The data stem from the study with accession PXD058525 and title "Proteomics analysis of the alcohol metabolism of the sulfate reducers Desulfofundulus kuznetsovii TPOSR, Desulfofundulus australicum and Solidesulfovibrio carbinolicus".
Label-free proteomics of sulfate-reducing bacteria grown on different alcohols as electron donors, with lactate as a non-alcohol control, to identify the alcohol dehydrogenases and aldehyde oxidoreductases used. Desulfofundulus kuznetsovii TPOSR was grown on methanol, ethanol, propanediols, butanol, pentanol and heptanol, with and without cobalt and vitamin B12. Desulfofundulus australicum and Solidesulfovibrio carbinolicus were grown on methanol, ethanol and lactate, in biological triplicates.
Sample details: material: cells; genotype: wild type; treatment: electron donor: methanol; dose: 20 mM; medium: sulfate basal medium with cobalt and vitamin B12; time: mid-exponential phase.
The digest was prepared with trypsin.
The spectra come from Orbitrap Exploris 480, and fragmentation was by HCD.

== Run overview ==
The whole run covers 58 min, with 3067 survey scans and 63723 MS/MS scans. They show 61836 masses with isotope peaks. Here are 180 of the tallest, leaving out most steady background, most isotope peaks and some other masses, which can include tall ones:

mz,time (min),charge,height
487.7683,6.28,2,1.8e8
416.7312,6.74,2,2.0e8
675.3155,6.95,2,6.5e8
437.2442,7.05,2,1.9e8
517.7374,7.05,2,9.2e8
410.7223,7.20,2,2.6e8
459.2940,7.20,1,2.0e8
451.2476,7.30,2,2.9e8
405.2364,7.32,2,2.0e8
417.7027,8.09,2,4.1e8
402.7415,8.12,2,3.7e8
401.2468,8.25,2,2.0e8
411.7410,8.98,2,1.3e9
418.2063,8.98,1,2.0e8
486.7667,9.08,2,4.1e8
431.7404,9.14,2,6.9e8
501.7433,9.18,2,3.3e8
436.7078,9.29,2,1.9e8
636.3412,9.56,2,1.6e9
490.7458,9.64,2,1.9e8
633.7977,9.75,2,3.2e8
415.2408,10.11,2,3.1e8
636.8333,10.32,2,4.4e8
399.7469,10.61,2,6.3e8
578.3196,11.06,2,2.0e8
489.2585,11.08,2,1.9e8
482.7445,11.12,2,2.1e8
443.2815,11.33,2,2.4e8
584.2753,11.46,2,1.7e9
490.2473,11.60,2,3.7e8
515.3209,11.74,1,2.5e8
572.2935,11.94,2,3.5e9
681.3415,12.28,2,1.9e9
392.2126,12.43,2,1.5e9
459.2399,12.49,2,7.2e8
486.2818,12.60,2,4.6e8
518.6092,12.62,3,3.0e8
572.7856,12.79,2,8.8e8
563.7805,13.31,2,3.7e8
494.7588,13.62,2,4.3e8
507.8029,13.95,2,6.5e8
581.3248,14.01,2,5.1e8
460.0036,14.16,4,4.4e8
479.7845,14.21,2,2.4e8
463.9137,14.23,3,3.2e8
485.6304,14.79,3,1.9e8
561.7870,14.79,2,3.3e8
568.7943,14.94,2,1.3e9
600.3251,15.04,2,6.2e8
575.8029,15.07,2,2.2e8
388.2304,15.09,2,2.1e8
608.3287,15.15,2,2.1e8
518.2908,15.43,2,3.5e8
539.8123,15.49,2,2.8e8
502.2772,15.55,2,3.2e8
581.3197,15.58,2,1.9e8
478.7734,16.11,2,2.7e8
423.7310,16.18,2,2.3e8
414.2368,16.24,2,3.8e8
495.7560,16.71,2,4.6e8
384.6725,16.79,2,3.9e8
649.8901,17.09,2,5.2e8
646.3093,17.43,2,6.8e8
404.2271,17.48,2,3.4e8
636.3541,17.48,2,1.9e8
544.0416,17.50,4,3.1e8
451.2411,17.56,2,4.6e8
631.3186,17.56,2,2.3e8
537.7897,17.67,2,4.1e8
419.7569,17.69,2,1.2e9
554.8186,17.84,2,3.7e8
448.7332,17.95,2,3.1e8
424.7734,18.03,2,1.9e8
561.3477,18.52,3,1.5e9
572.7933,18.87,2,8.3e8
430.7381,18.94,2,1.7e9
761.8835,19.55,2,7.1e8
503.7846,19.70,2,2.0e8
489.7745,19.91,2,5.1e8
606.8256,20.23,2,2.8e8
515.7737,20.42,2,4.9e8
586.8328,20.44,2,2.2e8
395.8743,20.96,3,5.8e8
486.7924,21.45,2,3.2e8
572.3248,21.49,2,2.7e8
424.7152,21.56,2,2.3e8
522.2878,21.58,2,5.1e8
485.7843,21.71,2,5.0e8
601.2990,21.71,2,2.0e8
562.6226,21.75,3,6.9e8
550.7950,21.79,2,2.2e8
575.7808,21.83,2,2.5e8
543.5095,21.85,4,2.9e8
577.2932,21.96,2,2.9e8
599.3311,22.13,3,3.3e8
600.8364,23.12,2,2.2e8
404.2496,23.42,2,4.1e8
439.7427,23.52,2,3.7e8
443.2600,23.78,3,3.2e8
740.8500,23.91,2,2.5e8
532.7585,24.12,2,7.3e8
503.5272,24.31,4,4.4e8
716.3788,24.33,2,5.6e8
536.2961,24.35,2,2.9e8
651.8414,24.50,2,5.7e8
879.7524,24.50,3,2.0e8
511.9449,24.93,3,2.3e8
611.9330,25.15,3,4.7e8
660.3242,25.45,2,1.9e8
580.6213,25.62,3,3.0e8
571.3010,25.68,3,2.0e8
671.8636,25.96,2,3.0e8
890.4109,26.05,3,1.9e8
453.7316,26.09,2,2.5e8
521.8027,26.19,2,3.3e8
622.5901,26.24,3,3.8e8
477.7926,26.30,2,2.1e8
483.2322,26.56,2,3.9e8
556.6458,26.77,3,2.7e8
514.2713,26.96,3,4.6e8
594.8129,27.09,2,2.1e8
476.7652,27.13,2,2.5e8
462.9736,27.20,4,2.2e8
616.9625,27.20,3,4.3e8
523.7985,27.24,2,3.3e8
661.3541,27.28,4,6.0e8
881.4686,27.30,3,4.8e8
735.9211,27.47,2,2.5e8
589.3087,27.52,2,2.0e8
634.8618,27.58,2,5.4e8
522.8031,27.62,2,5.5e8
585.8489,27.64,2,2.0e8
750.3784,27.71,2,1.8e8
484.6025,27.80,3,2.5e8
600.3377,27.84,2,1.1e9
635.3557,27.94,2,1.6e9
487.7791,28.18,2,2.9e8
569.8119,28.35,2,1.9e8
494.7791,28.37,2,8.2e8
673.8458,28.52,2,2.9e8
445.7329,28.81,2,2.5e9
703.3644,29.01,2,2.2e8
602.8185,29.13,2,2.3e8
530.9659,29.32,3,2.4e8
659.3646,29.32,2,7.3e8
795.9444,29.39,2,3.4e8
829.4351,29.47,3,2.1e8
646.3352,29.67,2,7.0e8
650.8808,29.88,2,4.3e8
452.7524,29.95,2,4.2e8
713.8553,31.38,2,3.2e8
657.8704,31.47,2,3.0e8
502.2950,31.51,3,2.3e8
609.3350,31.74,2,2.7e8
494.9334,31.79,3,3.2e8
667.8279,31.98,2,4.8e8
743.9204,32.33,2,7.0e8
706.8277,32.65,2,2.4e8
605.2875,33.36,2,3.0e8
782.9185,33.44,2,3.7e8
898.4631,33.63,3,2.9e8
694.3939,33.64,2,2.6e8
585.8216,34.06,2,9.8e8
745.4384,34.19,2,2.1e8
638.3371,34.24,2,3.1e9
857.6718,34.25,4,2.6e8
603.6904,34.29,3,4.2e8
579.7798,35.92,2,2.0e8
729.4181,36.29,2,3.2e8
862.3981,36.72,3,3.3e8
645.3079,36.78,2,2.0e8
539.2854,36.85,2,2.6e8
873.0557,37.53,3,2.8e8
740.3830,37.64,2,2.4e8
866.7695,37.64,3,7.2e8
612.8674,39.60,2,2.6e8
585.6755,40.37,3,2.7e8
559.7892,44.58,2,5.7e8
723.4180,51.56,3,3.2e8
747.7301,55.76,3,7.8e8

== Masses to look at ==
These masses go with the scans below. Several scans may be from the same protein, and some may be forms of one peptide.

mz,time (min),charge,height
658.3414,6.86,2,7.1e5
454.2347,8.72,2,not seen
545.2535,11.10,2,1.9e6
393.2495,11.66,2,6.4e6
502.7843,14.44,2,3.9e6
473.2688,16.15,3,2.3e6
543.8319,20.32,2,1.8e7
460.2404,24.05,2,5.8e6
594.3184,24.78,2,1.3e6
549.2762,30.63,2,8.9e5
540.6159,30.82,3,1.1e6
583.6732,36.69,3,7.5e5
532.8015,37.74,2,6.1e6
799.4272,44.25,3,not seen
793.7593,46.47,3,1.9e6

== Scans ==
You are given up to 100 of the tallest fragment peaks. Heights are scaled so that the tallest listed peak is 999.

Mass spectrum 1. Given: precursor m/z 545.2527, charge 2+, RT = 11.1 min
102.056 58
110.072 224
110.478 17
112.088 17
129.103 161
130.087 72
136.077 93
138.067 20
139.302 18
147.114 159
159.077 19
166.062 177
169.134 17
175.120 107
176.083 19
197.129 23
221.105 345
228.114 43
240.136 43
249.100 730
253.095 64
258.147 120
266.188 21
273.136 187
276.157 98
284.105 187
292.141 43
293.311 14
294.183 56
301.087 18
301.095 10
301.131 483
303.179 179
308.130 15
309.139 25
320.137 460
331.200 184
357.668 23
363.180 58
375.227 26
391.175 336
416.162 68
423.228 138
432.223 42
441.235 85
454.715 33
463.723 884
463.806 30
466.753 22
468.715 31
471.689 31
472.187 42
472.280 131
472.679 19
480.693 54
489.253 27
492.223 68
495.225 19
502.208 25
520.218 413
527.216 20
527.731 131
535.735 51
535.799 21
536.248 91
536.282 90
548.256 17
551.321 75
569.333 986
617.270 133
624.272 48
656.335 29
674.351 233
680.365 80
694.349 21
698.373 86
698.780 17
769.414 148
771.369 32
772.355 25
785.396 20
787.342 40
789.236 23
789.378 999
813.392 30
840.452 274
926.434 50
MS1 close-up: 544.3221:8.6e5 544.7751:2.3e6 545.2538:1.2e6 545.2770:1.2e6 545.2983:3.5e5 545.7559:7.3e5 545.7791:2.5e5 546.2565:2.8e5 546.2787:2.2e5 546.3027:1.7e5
Peptide candidates:
  YHDELEQR, probability 99%
Source protein: histidine kinase (C3Y92_10030, A0A4P6HKR5, Solidesulfovibrio carbinolicus)
Labelled peaks:
| m/z | ion |
|---|---|
| 102.056 | imm E |
| 110.072 | imm H |
| 112.088 | imm R-NH3 |
| 136.077 | imm Y |
| 175.120 | y1 |
| 273.136 | a2 |
| 301.131 | b2 |
| 303.179 | y2 |
| 416.162 | b3 |
| 432.223 | y3 |
| 454.715 | y7-H2O++ |
| 463.723 | y7++ |
| 495.225 | int(HDEL) |
| 536.248 | prec-H2O++ |
| 656.335 | y5-H2O |
| 674.351 | y5 |
| 771.369 | y6-H2O |
| 772.355 | y6-NH3 |
| 789.378 | y6 |
| 926.434 | y7 |

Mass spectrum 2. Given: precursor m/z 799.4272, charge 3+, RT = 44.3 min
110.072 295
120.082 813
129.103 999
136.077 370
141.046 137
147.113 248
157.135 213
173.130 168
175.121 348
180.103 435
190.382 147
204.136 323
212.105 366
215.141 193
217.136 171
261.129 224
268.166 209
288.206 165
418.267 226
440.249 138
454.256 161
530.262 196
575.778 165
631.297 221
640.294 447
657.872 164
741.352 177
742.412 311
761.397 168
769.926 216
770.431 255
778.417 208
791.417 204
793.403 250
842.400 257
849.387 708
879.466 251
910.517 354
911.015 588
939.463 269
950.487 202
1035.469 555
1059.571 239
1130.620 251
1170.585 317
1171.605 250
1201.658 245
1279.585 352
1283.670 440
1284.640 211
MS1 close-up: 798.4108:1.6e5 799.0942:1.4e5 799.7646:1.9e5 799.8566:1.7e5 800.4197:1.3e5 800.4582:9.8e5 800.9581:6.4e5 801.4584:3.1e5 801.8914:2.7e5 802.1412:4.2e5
Peptide candidates:
  LM(ox)NSNPALAAILGYAHPDELLR as its M+1 isotope, probability 85%
Source protein: histidine kinase (C3Y92_10030, A0A4P6HKR5, Solidesulfovibrio carbinolicus)
Labelled peaks:
| m/z | ion |
|---|---|
| 110.072 | imm H |
| 136.077 | imm Y |
| 175.121 | y1 |
| 261.129 | b2 |
| 288.206 | y2 |
| 742.412 | y6 |
| 761.397 | y14-NH3++ |
| 769.926 | y14++ |
| 770.431 | y14++ iso1 |
| 793.403 | prec-NH3+++ |
| 879.466 | y7 |
| 910.517 | y17++ |
| 911.015 | y17++ iso1 |
| 950.487 | y8 |
| 1059.571 | y20-NH3++ |
| 1170.585 | y10 |
| 1283.670 | y11 |

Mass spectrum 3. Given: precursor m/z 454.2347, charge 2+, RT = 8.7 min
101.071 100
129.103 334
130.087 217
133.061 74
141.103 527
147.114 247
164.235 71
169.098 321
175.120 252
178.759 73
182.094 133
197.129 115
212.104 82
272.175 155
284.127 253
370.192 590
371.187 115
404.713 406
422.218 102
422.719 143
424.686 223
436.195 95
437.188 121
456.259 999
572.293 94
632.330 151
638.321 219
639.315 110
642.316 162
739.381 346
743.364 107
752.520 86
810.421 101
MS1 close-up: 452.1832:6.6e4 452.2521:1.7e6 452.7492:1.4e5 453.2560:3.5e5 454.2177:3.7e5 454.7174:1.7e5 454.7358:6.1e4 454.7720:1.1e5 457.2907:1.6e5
Peptide candidates:
  PAPADPSPR, probability 90%
Source protein: histidine kinase (C3Y92_10030, A0A4P6HKR5, Solidesulfovibrio carbinolicus)
Labelled peaks:
| m/z | ion |
|---|---|
| 141.103 | a2 |
| 169.098 | b2 |
| 175.120 | y1 |
| 272.175 | y2 |
| 284.127 | int(PAD) |
| 370.192 | y7++ |
| 456.259 | y4 |
| 642.316 | y6 |
| 739.381 | y7 |
| 810.421 | y8 |

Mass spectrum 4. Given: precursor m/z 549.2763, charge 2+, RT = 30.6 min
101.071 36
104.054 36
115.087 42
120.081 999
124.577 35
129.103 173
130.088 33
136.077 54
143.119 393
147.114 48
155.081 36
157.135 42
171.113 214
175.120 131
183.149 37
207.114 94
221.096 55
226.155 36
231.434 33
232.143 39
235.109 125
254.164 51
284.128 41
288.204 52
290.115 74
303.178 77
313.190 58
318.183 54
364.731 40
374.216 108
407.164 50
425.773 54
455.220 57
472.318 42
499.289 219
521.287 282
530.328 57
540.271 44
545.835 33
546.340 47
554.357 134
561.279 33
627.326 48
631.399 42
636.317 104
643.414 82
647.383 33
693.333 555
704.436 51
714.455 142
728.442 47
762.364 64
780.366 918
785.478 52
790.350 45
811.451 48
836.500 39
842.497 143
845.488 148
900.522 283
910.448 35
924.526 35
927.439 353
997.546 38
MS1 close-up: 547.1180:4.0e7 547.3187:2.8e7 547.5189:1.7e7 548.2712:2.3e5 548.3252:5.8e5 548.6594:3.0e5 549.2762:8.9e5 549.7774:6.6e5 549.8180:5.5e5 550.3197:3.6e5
Peptide candidates:
  GLFSGDFAAGR, probability 99%
Source protein: histidine kinase (C3Y92_10030, A0A4P6HKR5, Solidesulfovibrio carbinolicus)
Labelled peaks:
| m/z | ion |
|---|---|
| 120.081 | imm F |
| 143.119 | a2 |
| 171.113 | b2 |
| 175.120 | y1 |
| 207.114 | int(FS-CO) |
| 232.143 | y2 |
| 235.109 | int(FS) |
| 303.178 | y3 |
| 318.183 | b3 |
| 374.216 | y4 |
| 455.220 | y9-H2O++ |
| 521.287 | y5 |
| 540.271 | prec-H2O++ |
| 636.317 | y6 |
| 693.333 | y7 |
| 762.364 | y8-H2O |
| 780.366 | y8 |
| 927.439 | y9 |
Probably mixed in: TPGEALLELR (2+), giving y2 288.204, y4 530.328, y5 643.414, y6 714.455, y8 900.522

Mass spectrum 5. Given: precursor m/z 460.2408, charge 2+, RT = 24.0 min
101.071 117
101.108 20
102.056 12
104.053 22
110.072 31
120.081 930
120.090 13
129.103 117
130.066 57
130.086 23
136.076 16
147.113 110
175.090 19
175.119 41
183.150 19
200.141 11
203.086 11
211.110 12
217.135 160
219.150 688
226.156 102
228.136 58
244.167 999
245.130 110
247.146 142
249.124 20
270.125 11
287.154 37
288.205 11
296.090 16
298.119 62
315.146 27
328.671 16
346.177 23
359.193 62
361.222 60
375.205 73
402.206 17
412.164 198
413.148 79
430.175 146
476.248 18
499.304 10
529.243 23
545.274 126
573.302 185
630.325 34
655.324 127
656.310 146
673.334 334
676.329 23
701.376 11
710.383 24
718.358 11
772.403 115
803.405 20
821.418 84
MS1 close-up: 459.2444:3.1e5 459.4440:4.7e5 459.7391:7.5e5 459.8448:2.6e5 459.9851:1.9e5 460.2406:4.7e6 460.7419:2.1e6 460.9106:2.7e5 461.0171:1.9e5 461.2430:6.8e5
Peptide candidates:
  FVQWDPK, probability 99%
Source protein: Uncharacterized protein (C3Y92_01800, A0A4P6HFZ9, Solidesulfovibrio carbinolicus)
Labelled peaks:
| m/z | ion |
|---|---|
| 101.071 | imm Q |
| 101.108 | imm K |
| 120.081 | imm F |
| 129.103 | y1-H2O |
| 130.086 | y1-NH3 |
| 147.113 | y1 |
| 200.141 | int(VQ-CO) |
| 219.150 | a2 |
| 226.156 | y2-H2O |
| 228.136 | int(VQ) |
| 244.167 | y2 |
| 247.146 | b2 |
| 287.154 | int(QW-CO) |
| 315.146 | int(QW) |
| 359.193 | y3 |
| 375.205 | b3 |
| 430.175 | int(QWD) |
| 529.243 | int(VQWD) |
| 545.274 | y4 |
| 655.324 | y5-H2O |
| 656.310 | y5-NH3 |
| 673.334 | y5 |
| 772.403 | y6 |

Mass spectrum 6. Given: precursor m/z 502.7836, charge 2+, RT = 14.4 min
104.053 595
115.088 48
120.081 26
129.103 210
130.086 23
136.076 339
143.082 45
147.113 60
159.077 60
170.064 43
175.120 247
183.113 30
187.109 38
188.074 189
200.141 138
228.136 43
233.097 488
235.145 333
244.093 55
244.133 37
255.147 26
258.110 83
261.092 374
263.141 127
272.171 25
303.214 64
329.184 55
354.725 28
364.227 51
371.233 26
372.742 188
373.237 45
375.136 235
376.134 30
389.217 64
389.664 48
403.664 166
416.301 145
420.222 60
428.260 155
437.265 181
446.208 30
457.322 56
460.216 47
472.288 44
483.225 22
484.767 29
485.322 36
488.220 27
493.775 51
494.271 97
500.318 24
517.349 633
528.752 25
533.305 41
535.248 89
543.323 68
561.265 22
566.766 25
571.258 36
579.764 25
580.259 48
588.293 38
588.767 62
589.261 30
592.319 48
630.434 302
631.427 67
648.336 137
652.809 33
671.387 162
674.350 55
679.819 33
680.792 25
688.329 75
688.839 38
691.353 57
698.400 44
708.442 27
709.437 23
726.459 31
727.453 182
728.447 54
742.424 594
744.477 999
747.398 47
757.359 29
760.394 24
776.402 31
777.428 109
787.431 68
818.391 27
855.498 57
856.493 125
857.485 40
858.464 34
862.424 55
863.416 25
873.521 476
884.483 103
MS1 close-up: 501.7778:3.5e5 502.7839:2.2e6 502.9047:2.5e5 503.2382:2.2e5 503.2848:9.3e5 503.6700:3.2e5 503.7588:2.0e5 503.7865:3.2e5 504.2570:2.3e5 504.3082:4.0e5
Peptide candidates:
  MENLTIKR, probability 99%
Source protein: Anti-sigma factor antagonist (C3Y92_14220, A0A4P6HMN8, Solidesulfovibrio carbinolicus)
Labelled peaks:
| m/z | ion |
|---|---|
| 104.053 | imm M |
| 175.120 | y1 |
| 200.141 | int(NL-CO) |
| 228.136 | int(NL) |
| 233.097 | a2 |
| 244.093 | int(EN) |
| 261.092 | b2 |
| 303.214 | y2 |
| 329.184 | int(NLT) |
| 364.227 | y6-NH3++ |
| 372.742 | y6++ |
| 375.136 | b3 |
| 416.301 | y3 |
| 428.260 | y7-H2O++ |
| 437.265 | y7++ |
| 488.220 | b4 |
| 493.775 | prec-H2O++ |
| 494.271 | prec-NH3++ |
| 500.318 | y4-NH3 |
| 517.349 | y4 |
| 571.258 | b5-H2O |
| 630.434 | y5 |
| 726.459 | y6-H2O |
| 727.453 | y6-NH3 |
| 744.477 | y6 |
| 856.493 | y7-NH3 |
| 873.521 | y7 |

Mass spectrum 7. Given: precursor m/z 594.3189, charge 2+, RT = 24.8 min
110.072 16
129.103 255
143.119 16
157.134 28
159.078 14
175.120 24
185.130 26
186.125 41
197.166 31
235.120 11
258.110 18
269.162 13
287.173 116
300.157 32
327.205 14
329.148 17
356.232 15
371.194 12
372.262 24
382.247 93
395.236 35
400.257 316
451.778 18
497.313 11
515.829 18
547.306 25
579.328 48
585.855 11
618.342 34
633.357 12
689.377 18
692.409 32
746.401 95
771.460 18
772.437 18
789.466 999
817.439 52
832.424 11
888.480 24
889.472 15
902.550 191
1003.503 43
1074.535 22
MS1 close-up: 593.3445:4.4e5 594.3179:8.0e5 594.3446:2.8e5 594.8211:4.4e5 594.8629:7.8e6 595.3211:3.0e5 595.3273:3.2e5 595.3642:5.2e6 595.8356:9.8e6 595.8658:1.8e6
Peptide candidates:
  IADAAGAAGAMLR, probability 99%
Source protein: histidine kinase (C3Y92_10030, A0A4P6HKR5, Solidesulfovibrio carbinolicus)
Labelled peaks:
| m/z | ion |
|---|---|
| 157.134 | a2 |
| 175.120 | y1 |
| 185.130 | b2 |
| 300.157 | b3 |
| 371.194 | b4 |
| 547.306 | y5 |
| 618.342 | y6 |
| 689.377 | y7 |
| 746.401 | y8 |
| 817.439 | y9 |
| 888.480 | y10 |
| 1003.503 | y11 |
| 1074.535 | y12 |
Probably mixed in: TGKLPIGTFVR (2+), giving b2 159.078, b3 287.173, b4 400.257, b5 497.313, y5 579.328, y6 692.409, y7 789.466, y8 902.550

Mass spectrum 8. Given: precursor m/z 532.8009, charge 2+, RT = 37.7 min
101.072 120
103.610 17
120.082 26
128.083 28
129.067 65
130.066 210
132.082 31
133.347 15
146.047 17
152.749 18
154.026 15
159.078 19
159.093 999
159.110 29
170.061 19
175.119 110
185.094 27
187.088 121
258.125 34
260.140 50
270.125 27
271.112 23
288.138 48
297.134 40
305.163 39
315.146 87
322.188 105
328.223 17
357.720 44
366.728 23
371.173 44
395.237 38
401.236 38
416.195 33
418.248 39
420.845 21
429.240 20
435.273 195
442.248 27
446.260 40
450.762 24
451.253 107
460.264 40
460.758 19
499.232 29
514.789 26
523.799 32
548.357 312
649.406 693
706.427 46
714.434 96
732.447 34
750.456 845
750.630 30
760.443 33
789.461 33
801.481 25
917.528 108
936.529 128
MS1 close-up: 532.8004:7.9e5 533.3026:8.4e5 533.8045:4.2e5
Peptide candidates:
  GAWTTIIFR, probability 99%
Source protein: Uncharacterized protein (C3Y92_01800, A0A4P6HFZ9, Solidesulfovibrio carbinolicus)
Labelled peaks:
| m/z | ion |
|---|---|
| 101.072 | a2 |
| 120.082 | imm F |
| 129.067 | b2 |
| 159.093 | imm W |
| 175.119 | y1 |
| 258.125 | int(AW) |
| 260.140 | int(WT-CO) |
| 270.125 | int(WT-H2O) |
| 288.138 | int(WT) |
| 297.134 | b3-H2O |
| 305.163 | y2-NH3 |
| 315.146 | b3 |
| 322.188 | y2 |
| 328.223 | int(TII) |
| 366.728 | y6-H2O++ |
| 416.195 | b4 |
| 418.248 | y3-NH3 |
| 435.273 | y3 |
| 460.264 | y7-NH3++ |
| 499.232 | b5-H2O |
| 523.799 | prec-H2O++ |
| 548.357 | y4 |
| 649.406 | y5 |
| 732.447 | y6-H2O |
| 750.456 | y6 |
| 936.529 | y7 |

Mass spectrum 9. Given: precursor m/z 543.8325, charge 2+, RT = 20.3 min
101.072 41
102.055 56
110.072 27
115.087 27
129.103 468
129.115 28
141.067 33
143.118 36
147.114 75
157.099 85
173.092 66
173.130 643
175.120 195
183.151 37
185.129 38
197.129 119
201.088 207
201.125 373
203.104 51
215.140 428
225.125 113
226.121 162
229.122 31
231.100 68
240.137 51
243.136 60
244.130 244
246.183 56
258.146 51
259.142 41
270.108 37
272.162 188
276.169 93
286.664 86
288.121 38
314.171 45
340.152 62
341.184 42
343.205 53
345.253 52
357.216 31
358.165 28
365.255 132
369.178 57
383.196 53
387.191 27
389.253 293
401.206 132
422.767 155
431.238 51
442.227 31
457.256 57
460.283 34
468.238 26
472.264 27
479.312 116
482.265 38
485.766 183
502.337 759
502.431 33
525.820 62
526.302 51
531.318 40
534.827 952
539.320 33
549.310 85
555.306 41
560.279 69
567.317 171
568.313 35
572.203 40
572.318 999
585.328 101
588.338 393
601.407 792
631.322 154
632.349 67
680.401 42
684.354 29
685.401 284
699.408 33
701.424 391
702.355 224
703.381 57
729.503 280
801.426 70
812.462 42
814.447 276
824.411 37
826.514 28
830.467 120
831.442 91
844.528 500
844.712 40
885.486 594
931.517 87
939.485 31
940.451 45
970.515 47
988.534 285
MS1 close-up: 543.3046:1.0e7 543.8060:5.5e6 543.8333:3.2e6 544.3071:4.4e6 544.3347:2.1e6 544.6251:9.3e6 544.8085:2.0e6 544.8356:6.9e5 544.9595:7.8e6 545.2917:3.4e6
Peptide candidates:
  ELDKVILTR, probability 99%
Source protein: Uncharacterized protein (C3Y92_01800, A0A4P6HFZ9, Solidesulfovibrio carbinolicus)
Labelled peaks:
| m/z | ion |
|---|---|
| 102.055 | a1 |
| 129.115 | imm R |
| 175.120 | y1 |
| 215.140 | a2 |
| 225.125 | b2-H2O |
| 243.136 | b2 |
| 259.142 | y2-NH3 |
| 276.169 | y2 |
| 340.152 | b3-H2O |
| 357.216 | int(LDK) |
| 358.165 | b3 |
| 365.255 | y6++ |
| 389.253 | y3 |
| 422.767 | y7++ |
| 479.312 | y8++ |
| 502.337 | y4 |
| 534.827 | prec-H2O++ |
| 567.317 | b5-H2O |
| 585.328 | b5 |
| 601.407 | y5 |
| 680.401 | b6-H2O |
| 729.503 | y6 |
| 826.514 | y7-H2O |
| 844.528 | y7 |
Probably mixed in: VGTELGADVVK (2+), giving y1 147.114, b2 157.099, y2 246.183, b3 258.146, y3 345.253, b4 387.191, y4 460.283, y5 531.318, y6 588.338, y7 701.424, y8 830.467, y9 931.517, y10 988.534

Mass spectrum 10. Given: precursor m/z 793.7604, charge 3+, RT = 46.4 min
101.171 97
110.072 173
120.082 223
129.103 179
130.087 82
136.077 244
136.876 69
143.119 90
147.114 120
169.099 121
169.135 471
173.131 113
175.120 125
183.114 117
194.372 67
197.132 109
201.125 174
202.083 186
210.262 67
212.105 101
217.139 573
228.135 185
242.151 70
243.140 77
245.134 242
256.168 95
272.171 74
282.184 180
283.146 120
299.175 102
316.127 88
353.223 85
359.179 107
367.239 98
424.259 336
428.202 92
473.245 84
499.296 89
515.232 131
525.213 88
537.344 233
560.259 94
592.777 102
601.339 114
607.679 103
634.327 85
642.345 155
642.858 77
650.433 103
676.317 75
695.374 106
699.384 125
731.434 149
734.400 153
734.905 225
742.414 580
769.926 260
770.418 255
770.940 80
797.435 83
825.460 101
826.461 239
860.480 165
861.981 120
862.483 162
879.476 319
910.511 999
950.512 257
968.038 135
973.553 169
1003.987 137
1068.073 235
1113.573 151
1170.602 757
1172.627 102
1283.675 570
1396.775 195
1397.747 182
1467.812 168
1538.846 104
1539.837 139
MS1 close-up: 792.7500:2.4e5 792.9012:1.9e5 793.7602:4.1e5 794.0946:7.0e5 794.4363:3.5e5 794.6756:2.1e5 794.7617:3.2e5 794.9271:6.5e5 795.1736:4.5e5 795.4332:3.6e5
Peptide candidates:
  LMNSNPALAAILGYAHPDELLR, probability 99%
Source protein: histidine kinase (C3Y92_10030, A0A4P6HKR5, Solidesulfovibrio carbinolicus)
Labelled peaks:
| m/z | ion |
|---|---|
| 110.072 | imm H |
| 136.077 | imm Y |
| 169.099 | int(PA) |
| 175.120 | y1 |
| 202.083 | int(NS) |
| 212.105 | int(NP) |
| 217.139 | a2 |
| 245.134 | b2 |
| 256.168 | int(ALA) |
| 282.184 | int(PAL) |
| 316.127 | int(NSN) |
| 353.223 | int(PALA) |
| 359.179 | b3 |
| 424.259 | int(PALAA) |
| 428.202 | b4-H2O |
| 537.344 | int(PALAAI) |
| 560.259 | b5 |
| 642.345 | y11++ |
| 734.400 | y13++ |
| 734.905 | y13++ iso1 |
| 742.414 | y6 |
| 769.926 | y14++ |
| 826.461 | y15++ |
| 861.981 | y16++ |
| 862.483 | y16++ iso1 |
| 879.476 | y7 |
| 910.511 | y17++ |
| 950.512 | y8 |
| 1068.073 | y20++ |
| 1113.573 | y9 |
| 1170.602 | y10 |
| 1283.675 | y11 |
| 1396.775 | y12 |
| 1467.812 | y13 |
| 1538.846 | y14 |
| 1539.837 | y14 iso1 |

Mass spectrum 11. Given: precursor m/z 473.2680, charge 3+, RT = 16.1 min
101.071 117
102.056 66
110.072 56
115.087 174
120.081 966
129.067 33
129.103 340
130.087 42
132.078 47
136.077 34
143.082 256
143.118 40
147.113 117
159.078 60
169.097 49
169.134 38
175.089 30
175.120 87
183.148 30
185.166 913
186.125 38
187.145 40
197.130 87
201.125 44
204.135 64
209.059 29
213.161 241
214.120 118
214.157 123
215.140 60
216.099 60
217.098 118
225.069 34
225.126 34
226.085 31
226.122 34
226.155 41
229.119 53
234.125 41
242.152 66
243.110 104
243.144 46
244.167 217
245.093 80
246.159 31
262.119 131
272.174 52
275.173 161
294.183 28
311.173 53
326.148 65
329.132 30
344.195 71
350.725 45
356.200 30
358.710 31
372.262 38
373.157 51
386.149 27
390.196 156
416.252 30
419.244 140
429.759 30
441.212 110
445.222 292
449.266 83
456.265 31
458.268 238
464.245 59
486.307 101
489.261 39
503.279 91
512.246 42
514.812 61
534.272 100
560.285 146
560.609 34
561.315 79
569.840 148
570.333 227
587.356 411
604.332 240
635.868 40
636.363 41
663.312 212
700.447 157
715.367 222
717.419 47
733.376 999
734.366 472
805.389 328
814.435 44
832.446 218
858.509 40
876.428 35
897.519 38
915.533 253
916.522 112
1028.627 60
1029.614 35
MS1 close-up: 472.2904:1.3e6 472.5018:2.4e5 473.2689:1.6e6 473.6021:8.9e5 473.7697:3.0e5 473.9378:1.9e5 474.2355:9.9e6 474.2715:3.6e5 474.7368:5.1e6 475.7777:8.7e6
Peptide candidates:
  FNQIGGTLTNKPK, probability 99%
Source protein: histidine kinase (C3Y92_10030, A0A4P6HKR5, Solidesulfovibrio carbinolicus)
Labelled peaks:
| m/z | ion |
|---|---|
| 101.071 | imm Q |
| 120.081 | imm F |
| 129.103 | y1-H2O |
| 130.087 | y1-NH3 |
| 147.113 | y1 |
| 216.099 | int(GGT) |
| 226.155 | y2-H2O |
| 234.125 | a2 |
| 244.167 | y2 |
| 245.093 | b2-NH3 |
| 262.119 | b2 |
| 294.183 | y5++ |
| 344.195 | int(TNK) |
| 350.725 | y6++ |
| 372.262 | y3 |
| 373.157 | b3-NH3 |
| 429.759 | y8++ |
| 449.266 | y9-H2O++ |
| 458.268 | y9++ |
| 486.307 | y4 |
| 514.812 | y10++ |
| 560.285 | b5 |
| 569.840 | y11-H2O++ |
| 570.333 | y5-NH3 |
| 587.356 | y5 |
| 635.868 | y12++ |
| 700.447 | y6 |
| 858.509 | y8 |
| 897.519 | y9-H2O |
| 915.533 | y9 |
| 1028.627 | y10 |
Probably mixed in: AAAAEDFPR (2+), giving b2 143.082, y1 175.120, b3 214.120, y2 272.174, y3 419.244, y4 534.272, y5 663.312, y7 805.389, y8 876.428

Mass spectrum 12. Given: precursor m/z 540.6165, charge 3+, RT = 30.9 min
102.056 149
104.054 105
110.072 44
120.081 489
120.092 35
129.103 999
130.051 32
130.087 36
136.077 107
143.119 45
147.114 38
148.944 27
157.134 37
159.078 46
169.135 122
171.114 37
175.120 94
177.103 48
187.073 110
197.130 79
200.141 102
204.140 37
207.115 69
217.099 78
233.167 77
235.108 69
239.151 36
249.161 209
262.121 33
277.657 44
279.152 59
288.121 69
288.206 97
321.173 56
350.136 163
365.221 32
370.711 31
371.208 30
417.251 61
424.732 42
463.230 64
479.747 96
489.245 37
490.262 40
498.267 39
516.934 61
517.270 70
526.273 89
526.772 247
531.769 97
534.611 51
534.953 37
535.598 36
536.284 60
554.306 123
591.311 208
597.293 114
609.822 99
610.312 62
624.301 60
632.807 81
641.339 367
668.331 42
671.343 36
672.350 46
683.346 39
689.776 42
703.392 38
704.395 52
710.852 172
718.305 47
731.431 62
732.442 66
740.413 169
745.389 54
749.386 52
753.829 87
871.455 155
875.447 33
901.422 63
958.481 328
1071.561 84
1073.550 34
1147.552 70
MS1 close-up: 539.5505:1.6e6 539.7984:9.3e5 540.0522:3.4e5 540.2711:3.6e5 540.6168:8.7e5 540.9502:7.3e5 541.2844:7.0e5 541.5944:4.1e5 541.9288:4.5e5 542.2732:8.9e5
Peptide candidates:
  AKSDFLSMVSHEIR, probability 99%
Source protein: histidine kinase (C3Y92_10030, A0A4P6HKR5, Solidesulfovibrio carbinolicus)
Labelled peaks:
| m/z | ion |
|---|---|
| 102.056 | imm E |
| 104.054 | imm M |
| 110.072 | imm H |
| 120.081 | imm F |
| 175.120 | y1 |
| 200.141 | b2 |
| 277.657 | y4++ |
| 288.206 | y2 |
| 321.173 | y5++ |
| 350.136 | int(SDF) |
| 370.711 | y6++ |
| 417.251 | y3 |
| 479.747 | y8++ |
| 516.934 | y13+++ |
| 517.270 | y13+++ iso1 |
| 534.611 | prec-H2O+++ |
| 536.284 | y9++ |
| 554.306 | y4 |
| 609.822 | y10++ |
| 624.301 | y5-NH3 |
| 641.339 | y5 |
| 710.852 | y12++ |
| 740.413 | y6 |
| 749.386 | b7 |
| 871.455 | y7 |
| 958.481 | y8 |
| 1071.561 | y9 |

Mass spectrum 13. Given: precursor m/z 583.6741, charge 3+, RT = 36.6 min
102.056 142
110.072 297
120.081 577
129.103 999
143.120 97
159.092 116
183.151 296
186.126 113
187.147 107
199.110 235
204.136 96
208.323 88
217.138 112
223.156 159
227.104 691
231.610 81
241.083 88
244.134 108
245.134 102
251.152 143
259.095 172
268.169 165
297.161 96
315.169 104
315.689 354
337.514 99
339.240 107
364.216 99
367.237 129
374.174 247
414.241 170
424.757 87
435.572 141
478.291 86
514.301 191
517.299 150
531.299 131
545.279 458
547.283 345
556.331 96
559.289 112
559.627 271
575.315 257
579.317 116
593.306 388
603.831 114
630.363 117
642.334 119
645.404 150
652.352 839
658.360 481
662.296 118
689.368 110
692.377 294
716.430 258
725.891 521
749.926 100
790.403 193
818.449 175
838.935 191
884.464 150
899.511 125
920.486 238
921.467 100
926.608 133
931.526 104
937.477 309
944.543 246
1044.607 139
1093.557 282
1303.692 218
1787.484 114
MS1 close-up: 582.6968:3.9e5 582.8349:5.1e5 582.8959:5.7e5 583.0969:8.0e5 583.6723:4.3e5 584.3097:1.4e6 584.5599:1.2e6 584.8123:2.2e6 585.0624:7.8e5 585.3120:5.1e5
Peptide candidates:
  HLINDVLDLAKLEAGK, probability 99%
Source protein: histidine kinase (C3Y92_10030, A0A4P6HKR5, Solidesulfovibrio carbinolicus)
Labelled peaks:
| m/z | ion |
|---|---|
| 102.056 | imm E |
| 110.072 | imm H |
| 129.103 | y1-H2O |
| 186.126 | y2-H2O |
| 204.136 | y2 |
| 223.156 | a2 |
| 251.152 | b2 |
| 297.161 | b5++ |
| 517.299 | y5 |
| 593.306 | b5 |
| 645.404 | y6 |
| 692.377 | b6 |
| 716.430 | y7 |
| 749.926 | y14++ |
| 920.486 | b8 |
| 944.543 | y9 |

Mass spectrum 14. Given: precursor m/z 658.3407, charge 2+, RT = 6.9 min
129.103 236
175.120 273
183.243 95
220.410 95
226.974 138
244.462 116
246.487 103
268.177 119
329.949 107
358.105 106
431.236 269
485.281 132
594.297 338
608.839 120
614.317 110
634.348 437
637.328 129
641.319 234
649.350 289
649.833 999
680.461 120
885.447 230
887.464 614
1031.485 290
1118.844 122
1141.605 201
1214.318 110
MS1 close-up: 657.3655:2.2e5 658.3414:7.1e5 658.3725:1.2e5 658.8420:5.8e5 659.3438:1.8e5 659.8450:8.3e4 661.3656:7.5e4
Peptide candidates:
  KRAEEAAEAANR, probability 99%
Source protein: histidine kinase (C3Y92_10030, A0A4P6HKR5, Solidesulfovibrio carbinolicus)
Labelled peaks:
| m/z | ion |
|---|---|
| 175.120 | y1 |
| 268.177 | b2-NH3 |
| 431.236 | y4 |
| 485.281 | b4 |
| 594.297 | y11++ |
| 614.317 | b5 |
| 649.350 | prec-H2O++ |
| 649.833 | prec-NH3++ |
| 885.447 | b8 |
| 1031.485 | y10 |

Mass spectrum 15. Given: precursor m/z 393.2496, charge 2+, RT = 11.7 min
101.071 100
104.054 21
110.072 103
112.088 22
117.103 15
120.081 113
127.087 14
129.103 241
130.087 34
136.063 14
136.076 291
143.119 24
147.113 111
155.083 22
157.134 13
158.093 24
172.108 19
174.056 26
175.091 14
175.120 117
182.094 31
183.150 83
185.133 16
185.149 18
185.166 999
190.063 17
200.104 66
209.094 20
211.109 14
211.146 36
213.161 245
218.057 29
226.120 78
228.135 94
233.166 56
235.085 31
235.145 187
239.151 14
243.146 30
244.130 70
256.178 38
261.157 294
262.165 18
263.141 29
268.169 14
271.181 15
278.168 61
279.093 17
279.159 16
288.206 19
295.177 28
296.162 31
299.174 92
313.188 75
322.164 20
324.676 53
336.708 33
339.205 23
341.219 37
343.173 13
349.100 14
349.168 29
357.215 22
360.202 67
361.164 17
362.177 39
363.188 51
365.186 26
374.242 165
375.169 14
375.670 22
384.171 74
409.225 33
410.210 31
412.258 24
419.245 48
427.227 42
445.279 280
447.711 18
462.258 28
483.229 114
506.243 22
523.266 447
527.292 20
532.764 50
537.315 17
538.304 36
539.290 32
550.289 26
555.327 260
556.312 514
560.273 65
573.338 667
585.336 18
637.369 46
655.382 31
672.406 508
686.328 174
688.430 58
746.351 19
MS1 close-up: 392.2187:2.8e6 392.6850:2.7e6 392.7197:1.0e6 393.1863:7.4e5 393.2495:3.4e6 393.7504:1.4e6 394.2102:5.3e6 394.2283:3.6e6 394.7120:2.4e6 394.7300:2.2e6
Peptide candidates:
  IVQALNK, probability 99%
Source protein: Uncharacterized protein (C3Y92_01800, A0A4P6HFZ9, Solidesulfovibrio carbinolicus)
Labelled peaks:
| m/z | ion |
|---|---|
| 101.071 | imm Q |
| 129.103 | y1-H2O |
| 130.087 | y1-NH3 |
| 147.113 | y1 |
| 172.108 | int(QA-CO) |
| 185.166 | a2 |
| 200.104 | int(QA) |
| 213.161 | b2 |
| 228.135 | int(VQ) |
| 243.146 | y2-H2O |
| 244.130 | y2-NH3 |
| 261.157 | y2 |
| 299.174 | int(VQA) |
| 313.188 | int(QAL) |
| 336.708 | y6++ |
| 341.219 | b3 |
| 357.215 | y3-NH3 |
| 374.242 | y3 |
| 412.258 | b4 |
| 445.279 | y4 |
| 556.312 | y5-NH3 |
| 573.338 | y5 |
| 655.382 | y6-NH3 |
| 672.406 | y6 |

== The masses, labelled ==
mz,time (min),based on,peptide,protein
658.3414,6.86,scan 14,KRAEEAAEAANR,histidine kinase (A0A4P6HKR5)
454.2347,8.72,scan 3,PAPADPSPR,histidine kinase (A0A4P6HKR5)
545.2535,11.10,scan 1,YHDELEQR,histidine kinase (A0A4P6HKR5)
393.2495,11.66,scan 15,IVQALNK,Uncharacterized protein (A0A4P6HFZ9)
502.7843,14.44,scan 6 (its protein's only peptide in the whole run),MENLTIKR,Anti-sigma factor antagonist (A0A4P6HMN8) (rests on one peptide)
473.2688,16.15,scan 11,FNQIGGTLTNKPK,histidine kinase (A0A4P6HKR5)
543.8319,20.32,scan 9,ELDKVILTR,Uncharacterized protein (A0A4P6HFZ9)
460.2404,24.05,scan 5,FVQWDPK,Uncharacterized protein (A0A4P6HFZ9)
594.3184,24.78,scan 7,IADAAGAAGAMLR,histidine kinase (A0A4P6HKR5)
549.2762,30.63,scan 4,GLFSGDFAAGR,histidine kinase (A0A4P6HKR5)
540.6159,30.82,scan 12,AKSDFLSMVSHEIR,histidine kinase (A0A4P6HKR5)
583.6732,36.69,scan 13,HLINDVLDLAKLEAGK,histidine kinase (A0A4P6HKR5)
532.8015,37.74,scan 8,GAWTTIIFR,Uncharacterized protein (A0A4P6HFZ9)
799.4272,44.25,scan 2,LM(ox)NSNPALAAILGYAHPDELLR as its M+1 isotope,histidine kinase (A0A4P6HKR5)
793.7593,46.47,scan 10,LMNSNPALAAILGYAHPDELLR,histidine kinase (A0A4P6HKR5)

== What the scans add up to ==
- Scans 1, 2, 3, 4, 7, 10, 11, 12, 13 and 14: 9 peptides of histidine kinase (C3Y92_10030, A0A4P6HKR5, Solidesulfovibrio carbinolicus). These scans cover residues 2-10, 65-77, 102-112, 189-210, 293-300, 323-348, 402-417 and 521-533 of its 572 residues.
- Scans 5, 8, 9 and 15: 4 peptides of Uncharacterized protein (C3Y92_01800, A0A4P6HFZ9, Solidesulfovibrio carbinolicus). These scans cover residues 22-46 and 84-90 of its 99 residues.